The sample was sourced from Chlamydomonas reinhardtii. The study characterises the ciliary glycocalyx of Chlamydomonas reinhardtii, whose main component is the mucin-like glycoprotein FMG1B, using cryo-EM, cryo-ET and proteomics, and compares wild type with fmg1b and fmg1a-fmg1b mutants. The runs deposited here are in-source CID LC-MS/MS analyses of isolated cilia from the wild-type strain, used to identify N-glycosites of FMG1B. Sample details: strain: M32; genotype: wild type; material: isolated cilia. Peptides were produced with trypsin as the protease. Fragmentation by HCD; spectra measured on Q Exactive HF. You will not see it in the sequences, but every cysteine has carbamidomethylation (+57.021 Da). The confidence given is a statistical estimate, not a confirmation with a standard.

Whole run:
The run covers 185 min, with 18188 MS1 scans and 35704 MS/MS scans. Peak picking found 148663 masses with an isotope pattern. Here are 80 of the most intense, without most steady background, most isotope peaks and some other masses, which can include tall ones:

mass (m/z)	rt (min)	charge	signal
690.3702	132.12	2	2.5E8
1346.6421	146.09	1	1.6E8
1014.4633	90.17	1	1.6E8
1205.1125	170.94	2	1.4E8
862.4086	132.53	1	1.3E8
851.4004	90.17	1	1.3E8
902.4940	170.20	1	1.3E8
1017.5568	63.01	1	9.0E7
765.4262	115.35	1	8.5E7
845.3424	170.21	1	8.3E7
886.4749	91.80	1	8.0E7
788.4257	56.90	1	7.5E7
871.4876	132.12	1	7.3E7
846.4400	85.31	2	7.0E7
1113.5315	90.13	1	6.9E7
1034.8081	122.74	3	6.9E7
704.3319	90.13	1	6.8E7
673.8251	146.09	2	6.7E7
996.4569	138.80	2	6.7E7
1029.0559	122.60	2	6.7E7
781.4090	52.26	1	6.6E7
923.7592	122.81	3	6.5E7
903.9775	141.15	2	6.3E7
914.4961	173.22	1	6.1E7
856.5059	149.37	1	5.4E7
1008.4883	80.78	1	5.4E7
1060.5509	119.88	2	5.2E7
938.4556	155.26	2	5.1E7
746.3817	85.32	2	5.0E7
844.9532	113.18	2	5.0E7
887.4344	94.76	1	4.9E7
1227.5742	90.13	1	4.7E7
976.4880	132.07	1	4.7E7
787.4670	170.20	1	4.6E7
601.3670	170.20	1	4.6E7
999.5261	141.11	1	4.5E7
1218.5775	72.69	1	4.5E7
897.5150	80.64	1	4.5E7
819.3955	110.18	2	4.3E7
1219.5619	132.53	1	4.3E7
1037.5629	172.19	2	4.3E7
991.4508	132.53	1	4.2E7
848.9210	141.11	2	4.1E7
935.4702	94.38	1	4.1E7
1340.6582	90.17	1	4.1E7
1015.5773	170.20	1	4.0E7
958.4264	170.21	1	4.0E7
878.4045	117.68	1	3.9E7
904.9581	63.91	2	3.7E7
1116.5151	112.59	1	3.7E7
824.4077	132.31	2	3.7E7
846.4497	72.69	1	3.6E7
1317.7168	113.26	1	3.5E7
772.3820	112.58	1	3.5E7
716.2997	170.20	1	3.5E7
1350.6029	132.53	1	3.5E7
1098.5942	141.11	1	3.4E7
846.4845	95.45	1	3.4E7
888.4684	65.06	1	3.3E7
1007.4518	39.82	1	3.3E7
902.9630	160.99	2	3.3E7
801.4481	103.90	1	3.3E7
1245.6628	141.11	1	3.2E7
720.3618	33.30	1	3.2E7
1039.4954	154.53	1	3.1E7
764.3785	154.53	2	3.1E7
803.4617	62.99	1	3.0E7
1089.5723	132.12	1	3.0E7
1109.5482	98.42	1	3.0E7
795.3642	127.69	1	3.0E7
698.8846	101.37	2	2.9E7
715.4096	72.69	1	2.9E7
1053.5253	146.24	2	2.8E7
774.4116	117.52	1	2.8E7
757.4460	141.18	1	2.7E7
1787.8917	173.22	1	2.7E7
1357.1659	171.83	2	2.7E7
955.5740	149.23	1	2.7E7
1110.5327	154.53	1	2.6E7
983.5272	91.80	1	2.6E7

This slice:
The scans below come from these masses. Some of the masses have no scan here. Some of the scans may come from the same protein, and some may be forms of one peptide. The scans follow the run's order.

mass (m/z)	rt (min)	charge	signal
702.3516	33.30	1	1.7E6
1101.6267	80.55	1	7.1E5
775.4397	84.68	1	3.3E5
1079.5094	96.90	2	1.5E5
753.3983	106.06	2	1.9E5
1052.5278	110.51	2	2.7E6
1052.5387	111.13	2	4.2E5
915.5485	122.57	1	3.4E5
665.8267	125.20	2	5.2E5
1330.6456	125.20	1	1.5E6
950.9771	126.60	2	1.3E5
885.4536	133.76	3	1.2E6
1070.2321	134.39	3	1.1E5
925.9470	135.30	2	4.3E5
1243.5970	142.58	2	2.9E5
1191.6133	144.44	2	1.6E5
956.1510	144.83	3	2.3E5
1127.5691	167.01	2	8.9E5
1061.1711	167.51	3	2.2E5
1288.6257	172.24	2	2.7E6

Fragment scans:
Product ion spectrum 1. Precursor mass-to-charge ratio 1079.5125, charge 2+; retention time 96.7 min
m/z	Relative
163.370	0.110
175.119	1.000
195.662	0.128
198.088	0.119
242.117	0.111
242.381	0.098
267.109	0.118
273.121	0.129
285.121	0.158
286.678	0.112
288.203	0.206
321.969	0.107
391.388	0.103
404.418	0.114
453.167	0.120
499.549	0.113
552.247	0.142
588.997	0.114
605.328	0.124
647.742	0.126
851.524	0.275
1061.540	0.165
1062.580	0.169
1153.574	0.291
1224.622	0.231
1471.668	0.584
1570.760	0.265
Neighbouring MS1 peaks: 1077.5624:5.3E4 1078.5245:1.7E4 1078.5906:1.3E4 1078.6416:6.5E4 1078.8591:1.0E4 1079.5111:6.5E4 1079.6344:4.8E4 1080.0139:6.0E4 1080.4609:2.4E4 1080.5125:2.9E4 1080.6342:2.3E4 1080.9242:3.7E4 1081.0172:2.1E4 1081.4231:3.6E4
Likeliest peptide: VDGGTSAVSCAGATGVYLTTDR
Estimated confidence: strong
Source protein: VWFA domain-containing protein (CHLRE_09g401900v5, A0A2K3DCR6)
Labelled peaks: y1 +R = 175.119 | y5 = 605.328 | y11 = 1153.574 | y12 +A = 1224.622 | y14 +SC = 1471.668 | y15 +V = 1570.760 | y2-NH3 = 273.121

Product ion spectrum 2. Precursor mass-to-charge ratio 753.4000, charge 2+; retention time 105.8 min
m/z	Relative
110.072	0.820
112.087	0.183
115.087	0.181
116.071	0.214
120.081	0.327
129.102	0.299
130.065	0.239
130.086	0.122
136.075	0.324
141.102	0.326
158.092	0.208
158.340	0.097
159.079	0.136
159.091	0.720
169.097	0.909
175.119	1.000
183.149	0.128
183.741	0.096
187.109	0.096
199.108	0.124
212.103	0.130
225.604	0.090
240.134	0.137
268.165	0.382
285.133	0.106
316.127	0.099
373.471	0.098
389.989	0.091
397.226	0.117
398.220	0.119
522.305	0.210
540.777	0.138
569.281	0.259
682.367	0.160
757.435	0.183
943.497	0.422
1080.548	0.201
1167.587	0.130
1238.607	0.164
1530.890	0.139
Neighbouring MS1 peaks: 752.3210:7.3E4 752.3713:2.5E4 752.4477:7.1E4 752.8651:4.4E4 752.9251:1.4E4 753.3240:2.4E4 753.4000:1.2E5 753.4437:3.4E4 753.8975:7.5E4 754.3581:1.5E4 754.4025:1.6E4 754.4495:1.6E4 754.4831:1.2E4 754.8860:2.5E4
Likeliest peptide: PAVASHGEALAAQQR
Estimated confidence: very strong
Source protein: Uncharacterized protein (CHLRE_11g467580v5, A0A2K3D7D0)
Labelled peaks: y1 +R = 175.119 | y7 = 757.435 | y9 +GE = 943.497 | y10 +H = 1080.548 | y10²⁺ = 540.777 | y11 +S = 1167.587 | y12 +A = 1238.607 | b2 +PA = 169.097 | b3 +V = 268.165 | y1-NH3 = 158.092 | a2 = 141.102 | immonium H = 110.072 | immonium R-NH3 = 112.087

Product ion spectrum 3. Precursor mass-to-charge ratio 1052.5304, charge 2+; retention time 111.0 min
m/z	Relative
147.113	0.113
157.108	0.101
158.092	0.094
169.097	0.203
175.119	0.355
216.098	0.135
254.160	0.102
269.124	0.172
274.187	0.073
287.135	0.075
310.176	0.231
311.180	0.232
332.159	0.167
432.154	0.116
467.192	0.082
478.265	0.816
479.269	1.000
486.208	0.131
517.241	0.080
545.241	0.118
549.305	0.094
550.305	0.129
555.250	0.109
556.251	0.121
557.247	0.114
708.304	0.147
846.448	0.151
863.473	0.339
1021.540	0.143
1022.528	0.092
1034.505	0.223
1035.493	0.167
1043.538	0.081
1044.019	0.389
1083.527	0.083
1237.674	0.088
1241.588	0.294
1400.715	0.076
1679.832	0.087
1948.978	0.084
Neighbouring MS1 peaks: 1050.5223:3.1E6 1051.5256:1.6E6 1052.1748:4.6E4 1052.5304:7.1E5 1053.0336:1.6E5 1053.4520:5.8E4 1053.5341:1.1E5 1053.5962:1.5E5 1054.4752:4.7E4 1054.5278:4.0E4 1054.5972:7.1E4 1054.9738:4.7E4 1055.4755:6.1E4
Likeliest peptide: RPGNPLLDSAPFYGQTTNR
Estimated confidence: strong
Source protein: Uncharacterized protein (CHLRE_17g724400v5, A8J6L0)
Labelled peaks: y1 +R = 175.119 | y9 = 1083.527 | y11 +SA = 1241.588 | y15 = 1679.832 | b2 +RP = 254.160 | b3 +G = 311.180 | b8 = 863.473 | b10 +SA = 1021.540 | y1-H2O = 157.108 | y1-NH3 = 158.092 | b8-NH3 = 846.448 | parent-NH3²⁺ = 1044.019 | int(PGN) = 269.124 | int(GQT) = 287.135

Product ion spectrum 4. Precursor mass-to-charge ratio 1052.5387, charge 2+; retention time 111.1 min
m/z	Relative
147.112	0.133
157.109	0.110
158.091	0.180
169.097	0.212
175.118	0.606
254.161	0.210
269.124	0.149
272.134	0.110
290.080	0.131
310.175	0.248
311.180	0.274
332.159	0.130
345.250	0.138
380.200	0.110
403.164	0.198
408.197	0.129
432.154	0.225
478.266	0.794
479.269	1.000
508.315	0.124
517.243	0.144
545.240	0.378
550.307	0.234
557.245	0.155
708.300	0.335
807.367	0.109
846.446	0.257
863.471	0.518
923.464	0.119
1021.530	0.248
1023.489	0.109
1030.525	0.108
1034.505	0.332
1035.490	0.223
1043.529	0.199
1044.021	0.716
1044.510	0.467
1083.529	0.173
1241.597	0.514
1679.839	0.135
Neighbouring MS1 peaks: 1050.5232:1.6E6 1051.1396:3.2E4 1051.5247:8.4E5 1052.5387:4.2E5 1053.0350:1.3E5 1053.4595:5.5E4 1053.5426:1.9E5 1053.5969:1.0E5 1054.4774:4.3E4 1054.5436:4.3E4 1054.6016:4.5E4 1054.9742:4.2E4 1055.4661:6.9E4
Same precursor as scan 3 and at about the same time. The peaks in common include that scan's b2, b3, b8, b10, y1, y9, y11 and y15.
Likeliest peptide: RPGNPLLDSAPFYGQTTNR
Estimated confidence: strong
Source protein: Uncharacterized protein (CHLRE_17g724400v5, A8J6L0)
Labelled peaks: y1 +R = 175.118 | y9 = 1083.529 | y11 +SA = 1241.597 | y15 = 1679.839 | b2 +RP = 254.161 | b3 +G = 311.180 | b8 = 863.471 | b10 +SA = 1021.530 | y1-H2O = 157.109 | y1-NH3 = 158.091 | y2-NH3 = 272.134 | b4-NH3 = 408.197 | b8-NH3 = 846.446 | parent-H2O²⁺ = 1043.529 | parent-NH3²⁺ = 1044.021 | int(PGN) = 269.124

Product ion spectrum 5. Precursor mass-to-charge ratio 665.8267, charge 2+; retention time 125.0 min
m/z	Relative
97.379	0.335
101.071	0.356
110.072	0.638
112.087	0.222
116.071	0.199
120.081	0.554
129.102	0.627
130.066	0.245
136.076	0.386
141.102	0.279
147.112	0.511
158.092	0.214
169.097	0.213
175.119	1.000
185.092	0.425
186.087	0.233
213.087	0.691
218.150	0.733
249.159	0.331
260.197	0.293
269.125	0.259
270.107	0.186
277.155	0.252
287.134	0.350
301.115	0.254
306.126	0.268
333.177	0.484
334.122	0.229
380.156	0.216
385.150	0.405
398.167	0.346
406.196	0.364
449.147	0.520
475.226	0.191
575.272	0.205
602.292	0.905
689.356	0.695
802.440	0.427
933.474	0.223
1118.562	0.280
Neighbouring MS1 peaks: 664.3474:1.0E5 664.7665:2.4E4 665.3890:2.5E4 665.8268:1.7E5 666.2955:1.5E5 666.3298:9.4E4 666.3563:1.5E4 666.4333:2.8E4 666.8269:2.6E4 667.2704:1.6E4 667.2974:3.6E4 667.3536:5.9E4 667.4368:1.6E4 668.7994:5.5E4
Likeliest peptide: PDGQMITIGNER
Estimated confidence: very strong
Source protein: Actin (P53498)
Labelled peaks: y1 +R = 175.119 | y4 +GNE = 475.226 | y6 +TI = 689.356 | y7 +I = 802.440 | y8 +M = 933.474 | y10 +GQ = 1118.562 | b2 +PD = 213.087 | b3 +G = 270.107 | b4 +Q = 398.167 | y1-NH3 = 158.092 | y2-NH3 = 287.134 | b4-H2O = 380.156 | a2 = 185.092 | int(DGQ) = 301.115 | immonium Q = 101.071 | immonium R-NH3 = 112.087

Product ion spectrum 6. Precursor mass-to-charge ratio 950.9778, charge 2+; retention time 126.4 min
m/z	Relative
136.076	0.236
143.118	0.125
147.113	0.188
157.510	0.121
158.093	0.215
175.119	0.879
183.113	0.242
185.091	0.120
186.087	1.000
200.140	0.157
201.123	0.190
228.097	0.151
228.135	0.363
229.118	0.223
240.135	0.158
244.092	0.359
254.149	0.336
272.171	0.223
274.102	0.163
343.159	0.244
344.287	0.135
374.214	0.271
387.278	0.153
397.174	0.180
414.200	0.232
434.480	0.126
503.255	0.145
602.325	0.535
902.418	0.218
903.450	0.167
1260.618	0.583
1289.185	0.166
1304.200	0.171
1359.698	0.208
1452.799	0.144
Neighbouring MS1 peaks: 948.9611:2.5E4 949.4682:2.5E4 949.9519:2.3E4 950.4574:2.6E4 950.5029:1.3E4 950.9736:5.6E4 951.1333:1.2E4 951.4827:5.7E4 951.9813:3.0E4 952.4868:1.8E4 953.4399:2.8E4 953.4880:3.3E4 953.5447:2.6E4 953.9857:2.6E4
Likeliest peptide: ANLDQVSSALANDVEQAR
Estimated confidence: very strong
Source protein: Uncharacterized protein (CHLRE_11g467580v5, A0A2K3D7D0)
Labelled peaks: y1 +R = 175.119 | y3 +QA = 374.214 | y4 +E = 503.255 | y5 +V = 602.325 | y12 = 1260.618 | b2 +AN = 186.087 | b4 +LD = 414.200 | b4-NH3 = 397.174 | a2 = 158.093 | int(NL-CO) = 200.140 | int(LD-CO) = 201.123 | int(NL) = 228.135 | int(LD) = 229.118 | int(DQ) = 244.092 | int(NLD) = 343.159

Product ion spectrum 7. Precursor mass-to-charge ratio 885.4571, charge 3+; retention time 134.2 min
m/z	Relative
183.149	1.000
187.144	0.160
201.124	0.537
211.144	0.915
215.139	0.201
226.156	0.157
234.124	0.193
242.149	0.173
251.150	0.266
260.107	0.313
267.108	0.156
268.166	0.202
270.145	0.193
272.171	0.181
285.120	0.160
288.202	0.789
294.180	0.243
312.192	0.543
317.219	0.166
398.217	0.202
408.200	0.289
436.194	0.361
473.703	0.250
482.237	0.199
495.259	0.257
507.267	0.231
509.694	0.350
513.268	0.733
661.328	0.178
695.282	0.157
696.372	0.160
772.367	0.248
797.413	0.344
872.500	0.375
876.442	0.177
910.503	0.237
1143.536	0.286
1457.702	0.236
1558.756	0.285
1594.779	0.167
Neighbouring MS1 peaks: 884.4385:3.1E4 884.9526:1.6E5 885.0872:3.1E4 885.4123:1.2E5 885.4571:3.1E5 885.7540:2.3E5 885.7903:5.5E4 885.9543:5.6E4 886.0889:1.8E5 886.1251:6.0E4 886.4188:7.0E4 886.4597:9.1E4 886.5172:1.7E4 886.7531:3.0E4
Likeliest peptide: PSNHVPTITTYGHDYVPKPFDLR
Estimated confidence: weak
Source protein: Uncharacterized protein (CHLRE_17g724400v5, A8J6L0), if the peptide is right
Labelled peaks: y2 +LR = 288.202 | y7 = 872.500 | b4 = 436.194 | a4 = 408.200

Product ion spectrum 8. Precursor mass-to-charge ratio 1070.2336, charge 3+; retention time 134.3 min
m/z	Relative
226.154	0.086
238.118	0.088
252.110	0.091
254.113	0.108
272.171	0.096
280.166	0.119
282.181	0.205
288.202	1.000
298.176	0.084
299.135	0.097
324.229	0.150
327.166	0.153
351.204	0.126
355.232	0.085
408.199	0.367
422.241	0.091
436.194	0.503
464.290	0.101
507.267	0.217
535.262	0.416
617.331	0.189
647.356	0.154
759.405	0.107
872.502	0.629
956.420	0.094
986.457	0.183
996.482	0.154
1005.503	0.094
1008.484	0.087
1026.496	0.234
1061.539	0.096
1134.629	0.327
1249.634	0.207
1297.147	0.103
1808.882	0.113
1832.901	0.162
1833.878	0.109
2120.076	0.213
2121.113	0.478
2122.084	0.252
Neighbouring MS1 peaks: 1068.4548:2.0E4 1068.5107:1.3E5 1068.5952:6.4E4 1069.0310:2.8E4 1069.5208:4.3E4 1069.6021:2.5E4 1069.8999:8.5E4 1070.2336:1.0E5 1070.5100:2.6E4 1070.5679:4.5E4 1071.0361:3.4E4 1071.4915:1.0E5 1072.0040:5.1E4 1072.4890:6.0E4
Likeliest peptide: ASAPLLPSNHVPTITTYGHDYVPKPFDLR isolated at M+2
Estimated confidence: strong
Other possibilities: ASAPLLPSN(deam)HVPTITTYGHDYVPKPFDLR isolated at M+1 - very weak
Source protein: Uncharacterized protein (CHLRE_17g724400v5, A8J6L0)
Labelled peaks (best match): y2 +LR = 288.202 | y5 +PFD = 647.356 | y7 +PK = 872.502 | y9 +YV = 1134.629 | y10 +D = 1249.634 | y15 = 1808.882 | y18 +PTI = 2120.076 | b4 = 327.166 | b5-H2O = 422.241 | int(LPS-H2O) = 280.166 | int(APL) = 282.181 | int(LPS) = 298.176 | int(PSN) = 299.135 | int(PLL) = 324.229 | int(PSNH) = 436.194 | int(PSNHV) = 535.262

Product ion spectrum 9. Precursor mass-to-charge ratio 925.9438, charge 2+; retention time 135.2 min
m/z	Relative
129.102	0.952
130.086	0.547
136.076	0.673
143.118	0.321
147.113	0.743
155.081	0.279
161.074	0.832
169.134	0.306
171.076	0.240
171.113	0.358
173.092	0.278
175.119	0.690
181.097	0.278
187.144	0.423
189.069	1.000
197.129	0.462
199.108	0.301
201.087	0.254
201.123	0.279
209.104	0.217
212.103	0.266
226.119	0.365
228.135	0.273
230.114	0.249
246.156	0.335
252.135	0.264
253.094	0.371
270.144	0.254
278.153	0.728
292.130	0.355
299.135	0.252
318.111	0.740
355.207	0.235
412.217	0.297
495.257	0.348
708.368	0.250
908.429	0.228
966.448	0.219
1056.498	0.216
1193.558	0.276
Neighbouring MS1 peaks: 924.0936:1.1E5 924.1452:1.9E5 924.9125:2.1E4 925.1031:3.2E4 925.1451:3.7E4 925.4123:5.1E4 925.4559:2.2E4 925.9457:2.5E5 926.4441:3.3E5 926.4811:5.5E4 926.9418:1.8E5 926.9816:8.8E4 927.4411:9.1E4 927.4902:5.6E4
Likeliest peptide: GMEAVGIHDTTFNSIMK
Estimated confidence: strong
Source protein: Actin (P53498)
Labelled peaks: y1 +K = 147.113 | y2 +M = 278.153 | y9 = 1056.498 | y10 +H = 1193.558 | b2 +GM = 189.069 | b3 +E = 318.111 | y1-H2O = 129.102 | y1-NH3 = 130.086 | a2 = 161.074 | int(AVG) = 228.135

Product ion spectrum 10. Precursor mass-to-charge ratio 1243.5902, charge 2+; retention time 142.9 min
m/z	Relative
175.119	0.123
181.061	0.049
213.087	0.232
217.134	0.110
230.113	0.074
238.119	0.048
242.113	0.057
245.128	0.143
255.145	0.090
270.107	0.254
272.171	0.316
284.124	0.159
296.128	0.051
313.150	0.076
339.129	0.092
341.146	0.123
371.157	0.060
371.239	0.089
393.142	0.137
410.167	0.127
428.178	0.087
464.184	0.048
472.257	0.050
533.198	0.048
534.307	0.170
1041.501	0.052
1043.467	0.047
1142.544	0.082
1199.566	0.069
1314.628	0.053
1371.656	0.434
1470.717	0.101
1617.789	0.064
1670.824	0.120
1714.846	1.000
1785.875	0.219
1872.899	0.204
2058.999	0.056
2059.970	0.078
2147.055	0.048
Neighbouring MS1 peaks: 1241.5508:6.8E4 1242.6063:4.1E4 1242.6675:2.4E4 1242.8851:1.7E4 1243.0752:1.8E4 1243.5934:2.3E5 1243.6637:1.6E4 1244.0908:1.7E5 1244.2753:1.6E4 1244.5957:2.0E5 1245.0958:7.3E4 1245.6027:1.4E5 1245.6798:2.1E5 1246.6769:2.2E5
Likeliest peptide: GPDASWSAPFVGATTYNTEYVPR
Estimated confidence: very strong
Source protein: Uncharacterized protein (CHLRE_17g724400v5, A8J6L0)
Labelled peaks: y1 +R = 175.119 | y2 +P = 272.171 | y3 +V = 371.239 | y4 +Y = 534.307 | y8 = 1041.501 | y9 +T = 1142.544 | y11 +AT = 1314.628 | y12 +G = 1371.656 | y13 +V = 1470.717 | y14 +F = 1617.789 | y15 +P = 1714.846 | y16 +A = 1785.875 | y17 +S = 1872.899 | y18 +W = 2058.999 | b3 +GPD = 270.107 | b4 +A = 341.146 | b5 +S = 428.178 | y2-NH3 = 255.145 | b5-H2O = 410.167 | a3 = 242.113 | a4 = 313.150 | int(PD) = 213.087 | int(PF-CO) = 217.134 | int(GAT) = 230.113 | int(PF) = 245.128 | int(PDA) = 284.124 | int(PDAS) = 371.157 | int(PFVGA) = 472.257

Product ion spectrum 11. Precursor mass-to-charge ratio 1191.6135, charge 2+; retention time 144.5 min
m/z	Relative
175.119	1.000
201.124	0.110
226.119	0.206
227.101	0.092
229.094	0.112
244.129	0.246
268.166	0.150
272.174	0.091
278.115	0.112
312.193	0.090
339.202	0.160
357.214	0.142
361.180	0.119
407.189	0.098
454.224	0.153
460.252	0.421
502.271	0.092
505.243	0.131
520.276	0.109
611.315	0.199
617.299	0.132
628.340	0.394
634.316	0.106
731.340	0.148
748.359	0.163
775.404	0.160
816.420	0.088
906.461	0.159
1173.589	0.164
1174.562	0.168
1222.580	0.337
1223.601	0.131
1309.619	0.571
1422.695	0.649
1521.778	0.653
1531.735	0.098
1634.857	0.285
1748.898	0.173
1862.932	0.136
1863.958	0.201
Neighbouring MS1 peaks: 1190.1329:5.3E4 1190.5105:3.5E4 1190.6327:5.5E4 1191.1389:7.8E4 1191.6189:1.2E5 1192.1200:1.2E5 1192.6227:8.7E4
Likeliest peptide: KDLYNNIVLSGGTTMFPGIADR
Estimated confidence: very strong
Source protein: Actin (P53498)
Labelled peaks: y1 +R = 175.119 | y3 +AD = 361.180 | y6 +PGI = 628.340 | y7 +F = 775.404 | y8 +M = 906.461 | y12 = 1222.580 | y13 +S = 1309.619 | y14 +L = 1422.695 | y15 +V = 1521.778 | y16 +I = 1634.857 | y17 +N = 1748.898 | y18 +N = 1862.932 | b2 +KD = 244.129 | b3 +L = 357.214 | b4 +Y = 520.276 | b5 +N = 634.316 | b6 +N = 748.359 | y6-NH3 = 611.315 | b2-H2O = 226.119 | b2-NH3 = 227.101 | b3-H2O = 339.202 | b4-H2O = 502.271 | b5-NH3 = 617.299 | b6-NH3 = 731.340 | int(LS) = 201.124 | int(NN) = 229.094 | int(PGI) = 268.166 | int(YN) = 278.115 | int(LYNN) = 505.243

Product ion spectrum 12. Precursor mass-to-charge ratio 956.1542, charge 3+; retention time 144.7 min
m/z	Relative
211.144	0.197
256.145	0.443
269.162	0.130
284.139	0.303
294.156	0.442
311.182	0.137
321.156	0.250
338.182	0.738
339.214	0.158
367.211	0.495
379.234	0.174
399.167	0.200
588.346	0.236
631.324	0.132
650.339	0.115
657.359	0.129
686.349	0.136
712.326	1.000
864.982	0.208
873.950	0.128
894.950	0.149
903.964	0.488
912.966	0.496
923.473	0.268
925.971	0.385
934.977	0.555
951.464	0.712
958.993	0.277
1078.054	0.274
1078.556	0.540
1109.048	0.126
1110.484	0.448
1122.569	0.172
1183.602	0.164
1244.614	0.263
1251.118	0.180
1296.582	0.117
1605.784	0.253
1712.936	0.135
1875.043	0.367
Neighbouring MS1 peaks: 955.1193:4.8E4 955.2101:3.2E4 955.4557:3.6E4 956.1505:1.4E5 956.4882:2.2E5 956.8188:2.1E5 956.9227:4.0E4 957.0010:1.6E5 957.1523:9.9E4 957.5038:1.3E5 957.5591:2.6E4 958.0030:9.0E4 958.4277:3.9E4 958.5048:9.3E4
Likeliest peptide: (pyro)-QVRPWTAEPGRPLVSVPWDGTSEYR
Estimated confidence: strong
Source protein: Uncharacterized protein (CHLRE_17g724400v5, A8J6L0)
Labelled peaks: y2 +YR = 338.182 | y6 = 712.326 | y9 +PWD = 1110.484 | y11 +SV = 1296.582 | y14 +PLV = 1605.784 | y20²⁺ = 1109.048 | b3 +(pyro)-QVR = 367.211 | b5 +PW = 650.339 | b8 +TAE = 951.464 | b11²⁺ +PGR = 631.324 | b19²⁺ = 1078.054 | y2-NH3 = 321.156 | b11-NH3 = 1244.614 | a3 = 339.214 | a8 = 923.473 | int(PL) = 211.144 | int(PW-CO) = 256.145 | int(PW) = 284.139 | int(PGR) = 311.182 | int(PWD) = 399.167 | b19²⁺ M+1 = 1078.556

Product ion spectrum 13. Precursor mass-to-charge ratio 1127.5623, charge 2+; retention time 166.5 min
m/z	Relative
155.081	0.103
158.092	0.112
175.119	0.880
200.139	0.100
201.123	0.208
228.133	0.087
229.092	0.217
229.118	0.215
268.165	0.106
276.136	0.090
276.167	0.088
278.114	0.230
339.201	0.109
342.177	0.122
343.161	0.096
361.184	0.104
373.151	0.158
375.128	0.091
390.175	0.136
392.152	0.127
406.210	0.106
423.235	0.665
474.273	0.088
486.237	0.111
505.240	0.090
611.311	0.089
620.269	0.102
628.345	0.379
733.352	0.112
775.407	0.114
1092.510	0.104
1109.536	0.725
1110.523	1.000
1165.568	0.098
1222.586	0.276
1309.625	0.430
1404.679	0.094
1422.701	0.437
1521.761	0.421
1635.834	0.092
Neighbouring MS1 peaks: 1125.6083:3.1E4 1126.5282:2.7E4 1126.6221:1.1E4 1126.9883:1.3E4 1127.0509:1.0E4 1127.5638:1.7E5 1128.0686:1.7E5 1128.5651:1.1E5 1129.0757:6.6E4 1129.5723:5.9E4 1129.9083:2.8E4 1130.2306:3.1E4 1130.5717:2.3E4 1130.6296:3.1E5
Compared with scan 11, the neutral mass is about 128.10 Da lighter. The peaks in common include that scan's y1, y3, y6, y7, y12, y13, y14 and y15. Shifted by that mass: that scan's b3 to 229.118 (b2 here), b6 to 620.269 (b5 here).
Likeliest peptide: DLYNNIVLSGGTTMFPGIADR
Estimated confidence: very strong
Source protein: Actin (P53498)
Labelled peaks: y1 +R = 175.119 | y3 +AD = 361.184 | y4 +I = 474.273 | y6 +PG = 628.345 | y7 +F = 775.407 | y11 = 1165.568 | y12 +G = 1222.586 | y13 +S = 1309.625 | y14 +L = 1422.701 | y15 +V = 1521.761 | b2 +DL = 229.118 | b5 +YNN = 620.269 | b6 +I = 733.352 | y1-NH3 = 158.092 | y6-NH3 = 611.311 | y14-H2O = 1404.679 | a2 = 201.123 | int(PG) = 155.081 | int(NI-CO) = 200.139 | int(NI) = 228.133 | int(NN) = 229.092 | int(PGI) = 268.165 | int(YN) = 278.114 | int(PGIA) = 339.201 | int(NNI) = 342.177 | int(LYNN) = 505.240

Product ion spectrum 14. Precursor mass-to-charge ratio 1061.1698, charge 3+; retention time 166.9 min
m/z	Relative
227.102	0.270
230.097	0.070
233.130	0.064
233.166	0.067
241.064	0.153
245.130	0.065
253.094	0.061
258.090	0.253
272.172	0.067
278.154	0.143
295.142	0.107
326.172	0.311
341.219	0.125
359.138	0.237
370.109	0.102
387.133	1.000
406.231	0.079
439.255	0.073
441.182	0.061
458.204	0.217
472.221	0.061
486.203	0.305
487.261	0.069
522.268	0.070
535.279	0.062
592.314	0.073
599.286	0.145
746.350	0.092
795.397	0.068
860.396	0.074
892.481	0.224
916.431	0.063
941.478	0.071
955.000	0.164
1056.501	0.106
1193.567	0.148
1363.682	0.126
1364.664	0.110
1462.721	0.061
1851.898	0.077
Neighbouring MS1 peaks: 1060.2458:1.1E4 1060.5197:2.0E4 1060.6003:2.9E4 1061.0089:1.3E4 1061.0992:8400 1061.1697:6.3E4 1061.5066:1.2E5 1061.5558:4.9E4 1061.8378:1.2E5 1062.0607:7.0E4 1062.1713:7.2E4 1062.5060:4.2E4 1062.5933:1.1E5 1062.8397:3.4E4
Likeliest peptide: CPEVLFNPNM(ox)IGMEAVGIHDTTFNSIMK
Estimated confidence: weak
Other possibilities: CPEVLFNPNMIGM(ox)EAVGIHDTTFNSIMK - weak
Source protein: Actin (P53498)
Labelled peaks (best match): y2 +MK = 278.154 | y5 +NSI = 592.314 | y8 +TTF = 941.478 | y9 +D = 1056.501 | y10 +H = 1193.567 | y12 +GI = 1363.682 | y13 +V = 1462.721 | b2 +CP = 258.090 | b3 +E = 387.133 | b4 +V = 486.203 | b5 +L = 599.286 | b6 +F = 746.350 | b7 +N = 860.396 | a2 = 230.097 | a3 = 359.138 | a4 = 458.204 | int(PE) = 227.102 | int(IM) = 245.130 | int(HD) = 253.094 | int(PEV) = 326.172 | int(AVGI) = 341.219 | int(PEVL) = 439.255 | int(PNM(ox)I) = 472.221

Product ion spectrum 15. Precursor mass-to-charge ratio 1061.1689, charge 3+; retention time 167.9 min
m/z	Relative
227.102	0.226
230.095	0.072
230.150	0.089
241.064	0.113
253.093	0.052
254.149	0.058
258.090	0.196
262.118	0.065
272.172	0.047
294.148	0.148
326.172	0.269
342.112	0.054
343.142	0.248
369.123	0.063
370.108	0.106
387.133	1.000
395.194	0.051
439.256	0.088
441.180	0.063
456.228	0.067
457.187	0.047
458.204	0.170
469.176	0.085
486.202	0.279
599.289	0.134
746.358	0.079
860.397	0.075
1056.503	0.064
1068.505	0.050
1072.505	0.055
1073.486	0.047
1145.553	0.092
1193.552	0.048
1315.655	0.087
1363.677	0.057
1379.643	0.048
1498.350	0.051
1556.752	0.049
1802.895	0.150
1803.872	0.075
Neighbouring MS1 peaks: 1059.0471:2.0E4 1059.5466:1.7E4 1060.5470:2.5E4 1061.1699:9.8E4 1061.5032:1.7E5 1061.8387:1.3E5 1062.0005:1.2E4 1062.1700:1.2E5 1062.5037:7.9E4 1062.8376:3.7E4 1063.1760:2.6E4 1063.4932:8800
Likeliest peptide: CPEVLFNPNM(ox)IGMEAVGIHDTTFNSIMK
Estimated confidence: weak
Other possibilities: CPEVLFNPNMIGM(ox)EAVGIHDTTFNSIMK - very weak; CPEVLFNPNMIGMEAVGIHDTTFNSIM(ox)K - very weak
Source protein: Actin (P53498)
Labelled peaks (best match): y9 = 1056.503 | y10 +H = 1193.552 | y12 +GI = 1363.677 | b2 +CP = 258.090 | b3 +E = 387.133 | b4 +V = 486.202 | b5 +L = 599.289 | b6 +F = 746.358 | b7 +N = 860.397 | b3-H2O = 369.123 | a2 = 230.095 | a4 = 458.204 | int(PE) = 227.102 | int(HD) = 253.093 | int(FN) = 262.118 | int(PEV) = 326.172 | int(PEVL) = 439.256

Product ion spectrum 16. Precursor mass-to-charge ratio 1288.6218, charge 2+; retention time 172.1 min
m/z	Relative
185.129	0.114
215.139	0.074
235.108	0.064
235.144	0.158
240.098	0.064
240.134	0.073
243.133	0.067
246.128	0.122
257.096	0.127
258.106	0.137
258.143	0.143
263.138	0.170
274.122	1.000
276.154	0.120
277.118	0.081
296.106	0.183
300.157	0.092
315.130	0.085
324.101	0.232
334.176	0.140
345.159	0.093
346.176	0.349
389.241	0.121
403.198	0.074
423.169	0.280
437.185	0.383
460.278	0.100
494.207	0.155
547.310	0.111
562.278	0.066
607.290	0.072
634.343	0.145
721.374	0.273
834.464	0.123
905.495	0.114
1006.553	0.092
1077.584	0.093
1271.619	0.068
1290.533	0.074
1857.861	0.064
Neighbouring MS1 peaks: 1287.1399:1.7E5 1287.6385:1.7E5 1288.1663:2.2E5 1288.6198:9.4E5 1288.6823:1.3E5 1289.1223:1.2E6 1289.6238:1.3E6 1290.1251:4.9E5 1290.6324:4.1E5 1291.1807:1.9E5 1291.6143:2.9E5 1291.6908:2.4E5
Likeliest peptide: LCYVALDFEQEMATALSSSALEK
Estimated confidence: very strong
Source protein: Actin (P53498)
Labelled peaks: y2 +EK = 276.154 | y3 +L = 389.241 | y4 +A = 460.278 | y5 +S = 547.310 | y6 +S = 634.343 | y7 +S = 721.374 | y8 +L = 834.464 | y9 +A = 905.495 | y10 +T = 1006.553 | y11 +A = 1077.584 | b2 +LC = 274.122 | b3 +Y = 437.185 | b5 +VA = 607.290 | y2-H2O = 258.143 | a2 = 246.128 | int(AL) = 185.129 | int(LE-CO) = 215.139 | int(YV-CO) = 235.144 | int(LE) = 243.133 | int(YV) = 263.138 | int(FE) = 277.118 | int(CY-CO) = 296.106 | int(ALD) = 300.157 | int(CY) = 324.101 | int(YVA) = 334.176 | int(CYV) = 423.169 | int(CYVA) = 494.207

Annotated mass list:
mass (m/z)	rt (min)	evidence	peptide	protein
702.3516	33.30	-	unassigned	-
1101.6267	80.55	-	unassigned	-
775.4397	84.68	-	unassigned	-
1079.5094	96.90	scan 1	VDGGTSAVSCAGATGVYLTTDR	VWFA domain-containing protein (A0A2K3DCR6)
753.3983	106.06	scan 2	PAVASHGEALAAQQR	Uncharacterized protein (A0A2K3D7D0)
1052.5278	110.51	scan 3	RPGNPLLDSAPFYGQTTNR	Uncharacterized protein (A8J6L0)
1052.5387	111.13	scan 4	RPGNPLLDSAPFYGQTTNR	Uncharacterized protein (A8J6L0)
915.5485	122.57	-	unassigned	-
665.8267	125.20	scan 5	PDGQMITIGNER	Actin (P53498)
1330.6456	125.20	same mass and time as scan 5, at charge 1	PDGQMITIGNER	Actin (P53498)
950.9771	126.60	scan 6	ANLDQVSSALANDVEQAR	Uncharacterized protein (A0A2K3D7D0)
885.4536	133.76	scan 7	PSNHVPTITTYGHDYVPKPFDLR (uncertain)	Uncharacterized protein (A8J6L0), if the peptide is right
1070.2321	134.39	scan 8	ASAPLLPSNHVPTITTYGHDYVPKPFDLR isolated at M+2	Uncharacterized protein (A8J6L0)
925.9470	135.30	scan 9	GMEAVGIHDTTFNSIMK	Actin (P53498)
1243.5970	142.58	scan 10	GPDASWSAPFVGATTYNTEYVPR	Uncharacterized protein (A8J6L0)
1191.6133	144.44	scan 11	KDLYNNIVLSGGTTMFPGIADR	Actin (P53498)
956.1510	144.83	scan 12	(pyro)-QVRPWTAEPGRPLVSVPWDGTSEYR	Uncharacterized protein (A8J6L0)
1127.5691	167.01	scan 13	DLYNNIVLSGGTTMFPGIADR	Actin (P53498)
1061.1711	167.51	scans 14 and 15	CPEVLFNPNM(ox)IGMEAVGIHDTTFNSIMK (site uncertain)	Actin (P53498)
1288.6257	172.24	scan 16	LCYVALDFEQEMATALSSSALEK	Actin (P53498)

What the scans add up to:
- Scans 2 and 6: 2 peptides of Uncharacterized protein (CHLRE_11g467580v5, A0A2K3D7D0). These scans cover residues 153-167 and 1919-1936 of its 2613 residues.
- Scans 3, 4, 8, 10 and 12: 4 peptides of Uncharacterized protein (CHLRE_17g724400v5, A8J6L0). These scans cover residues 80-98, 146-193 and 208-236 of its 286 residues. Scan 7 may belong here too.
- Scans 5, 9, 11, 13, 14, 15 and 16: 6 peptides of Actin (P53498). These scans cover residues 218-240, 245-256, 259-286 and 293-314 of its 377 residues.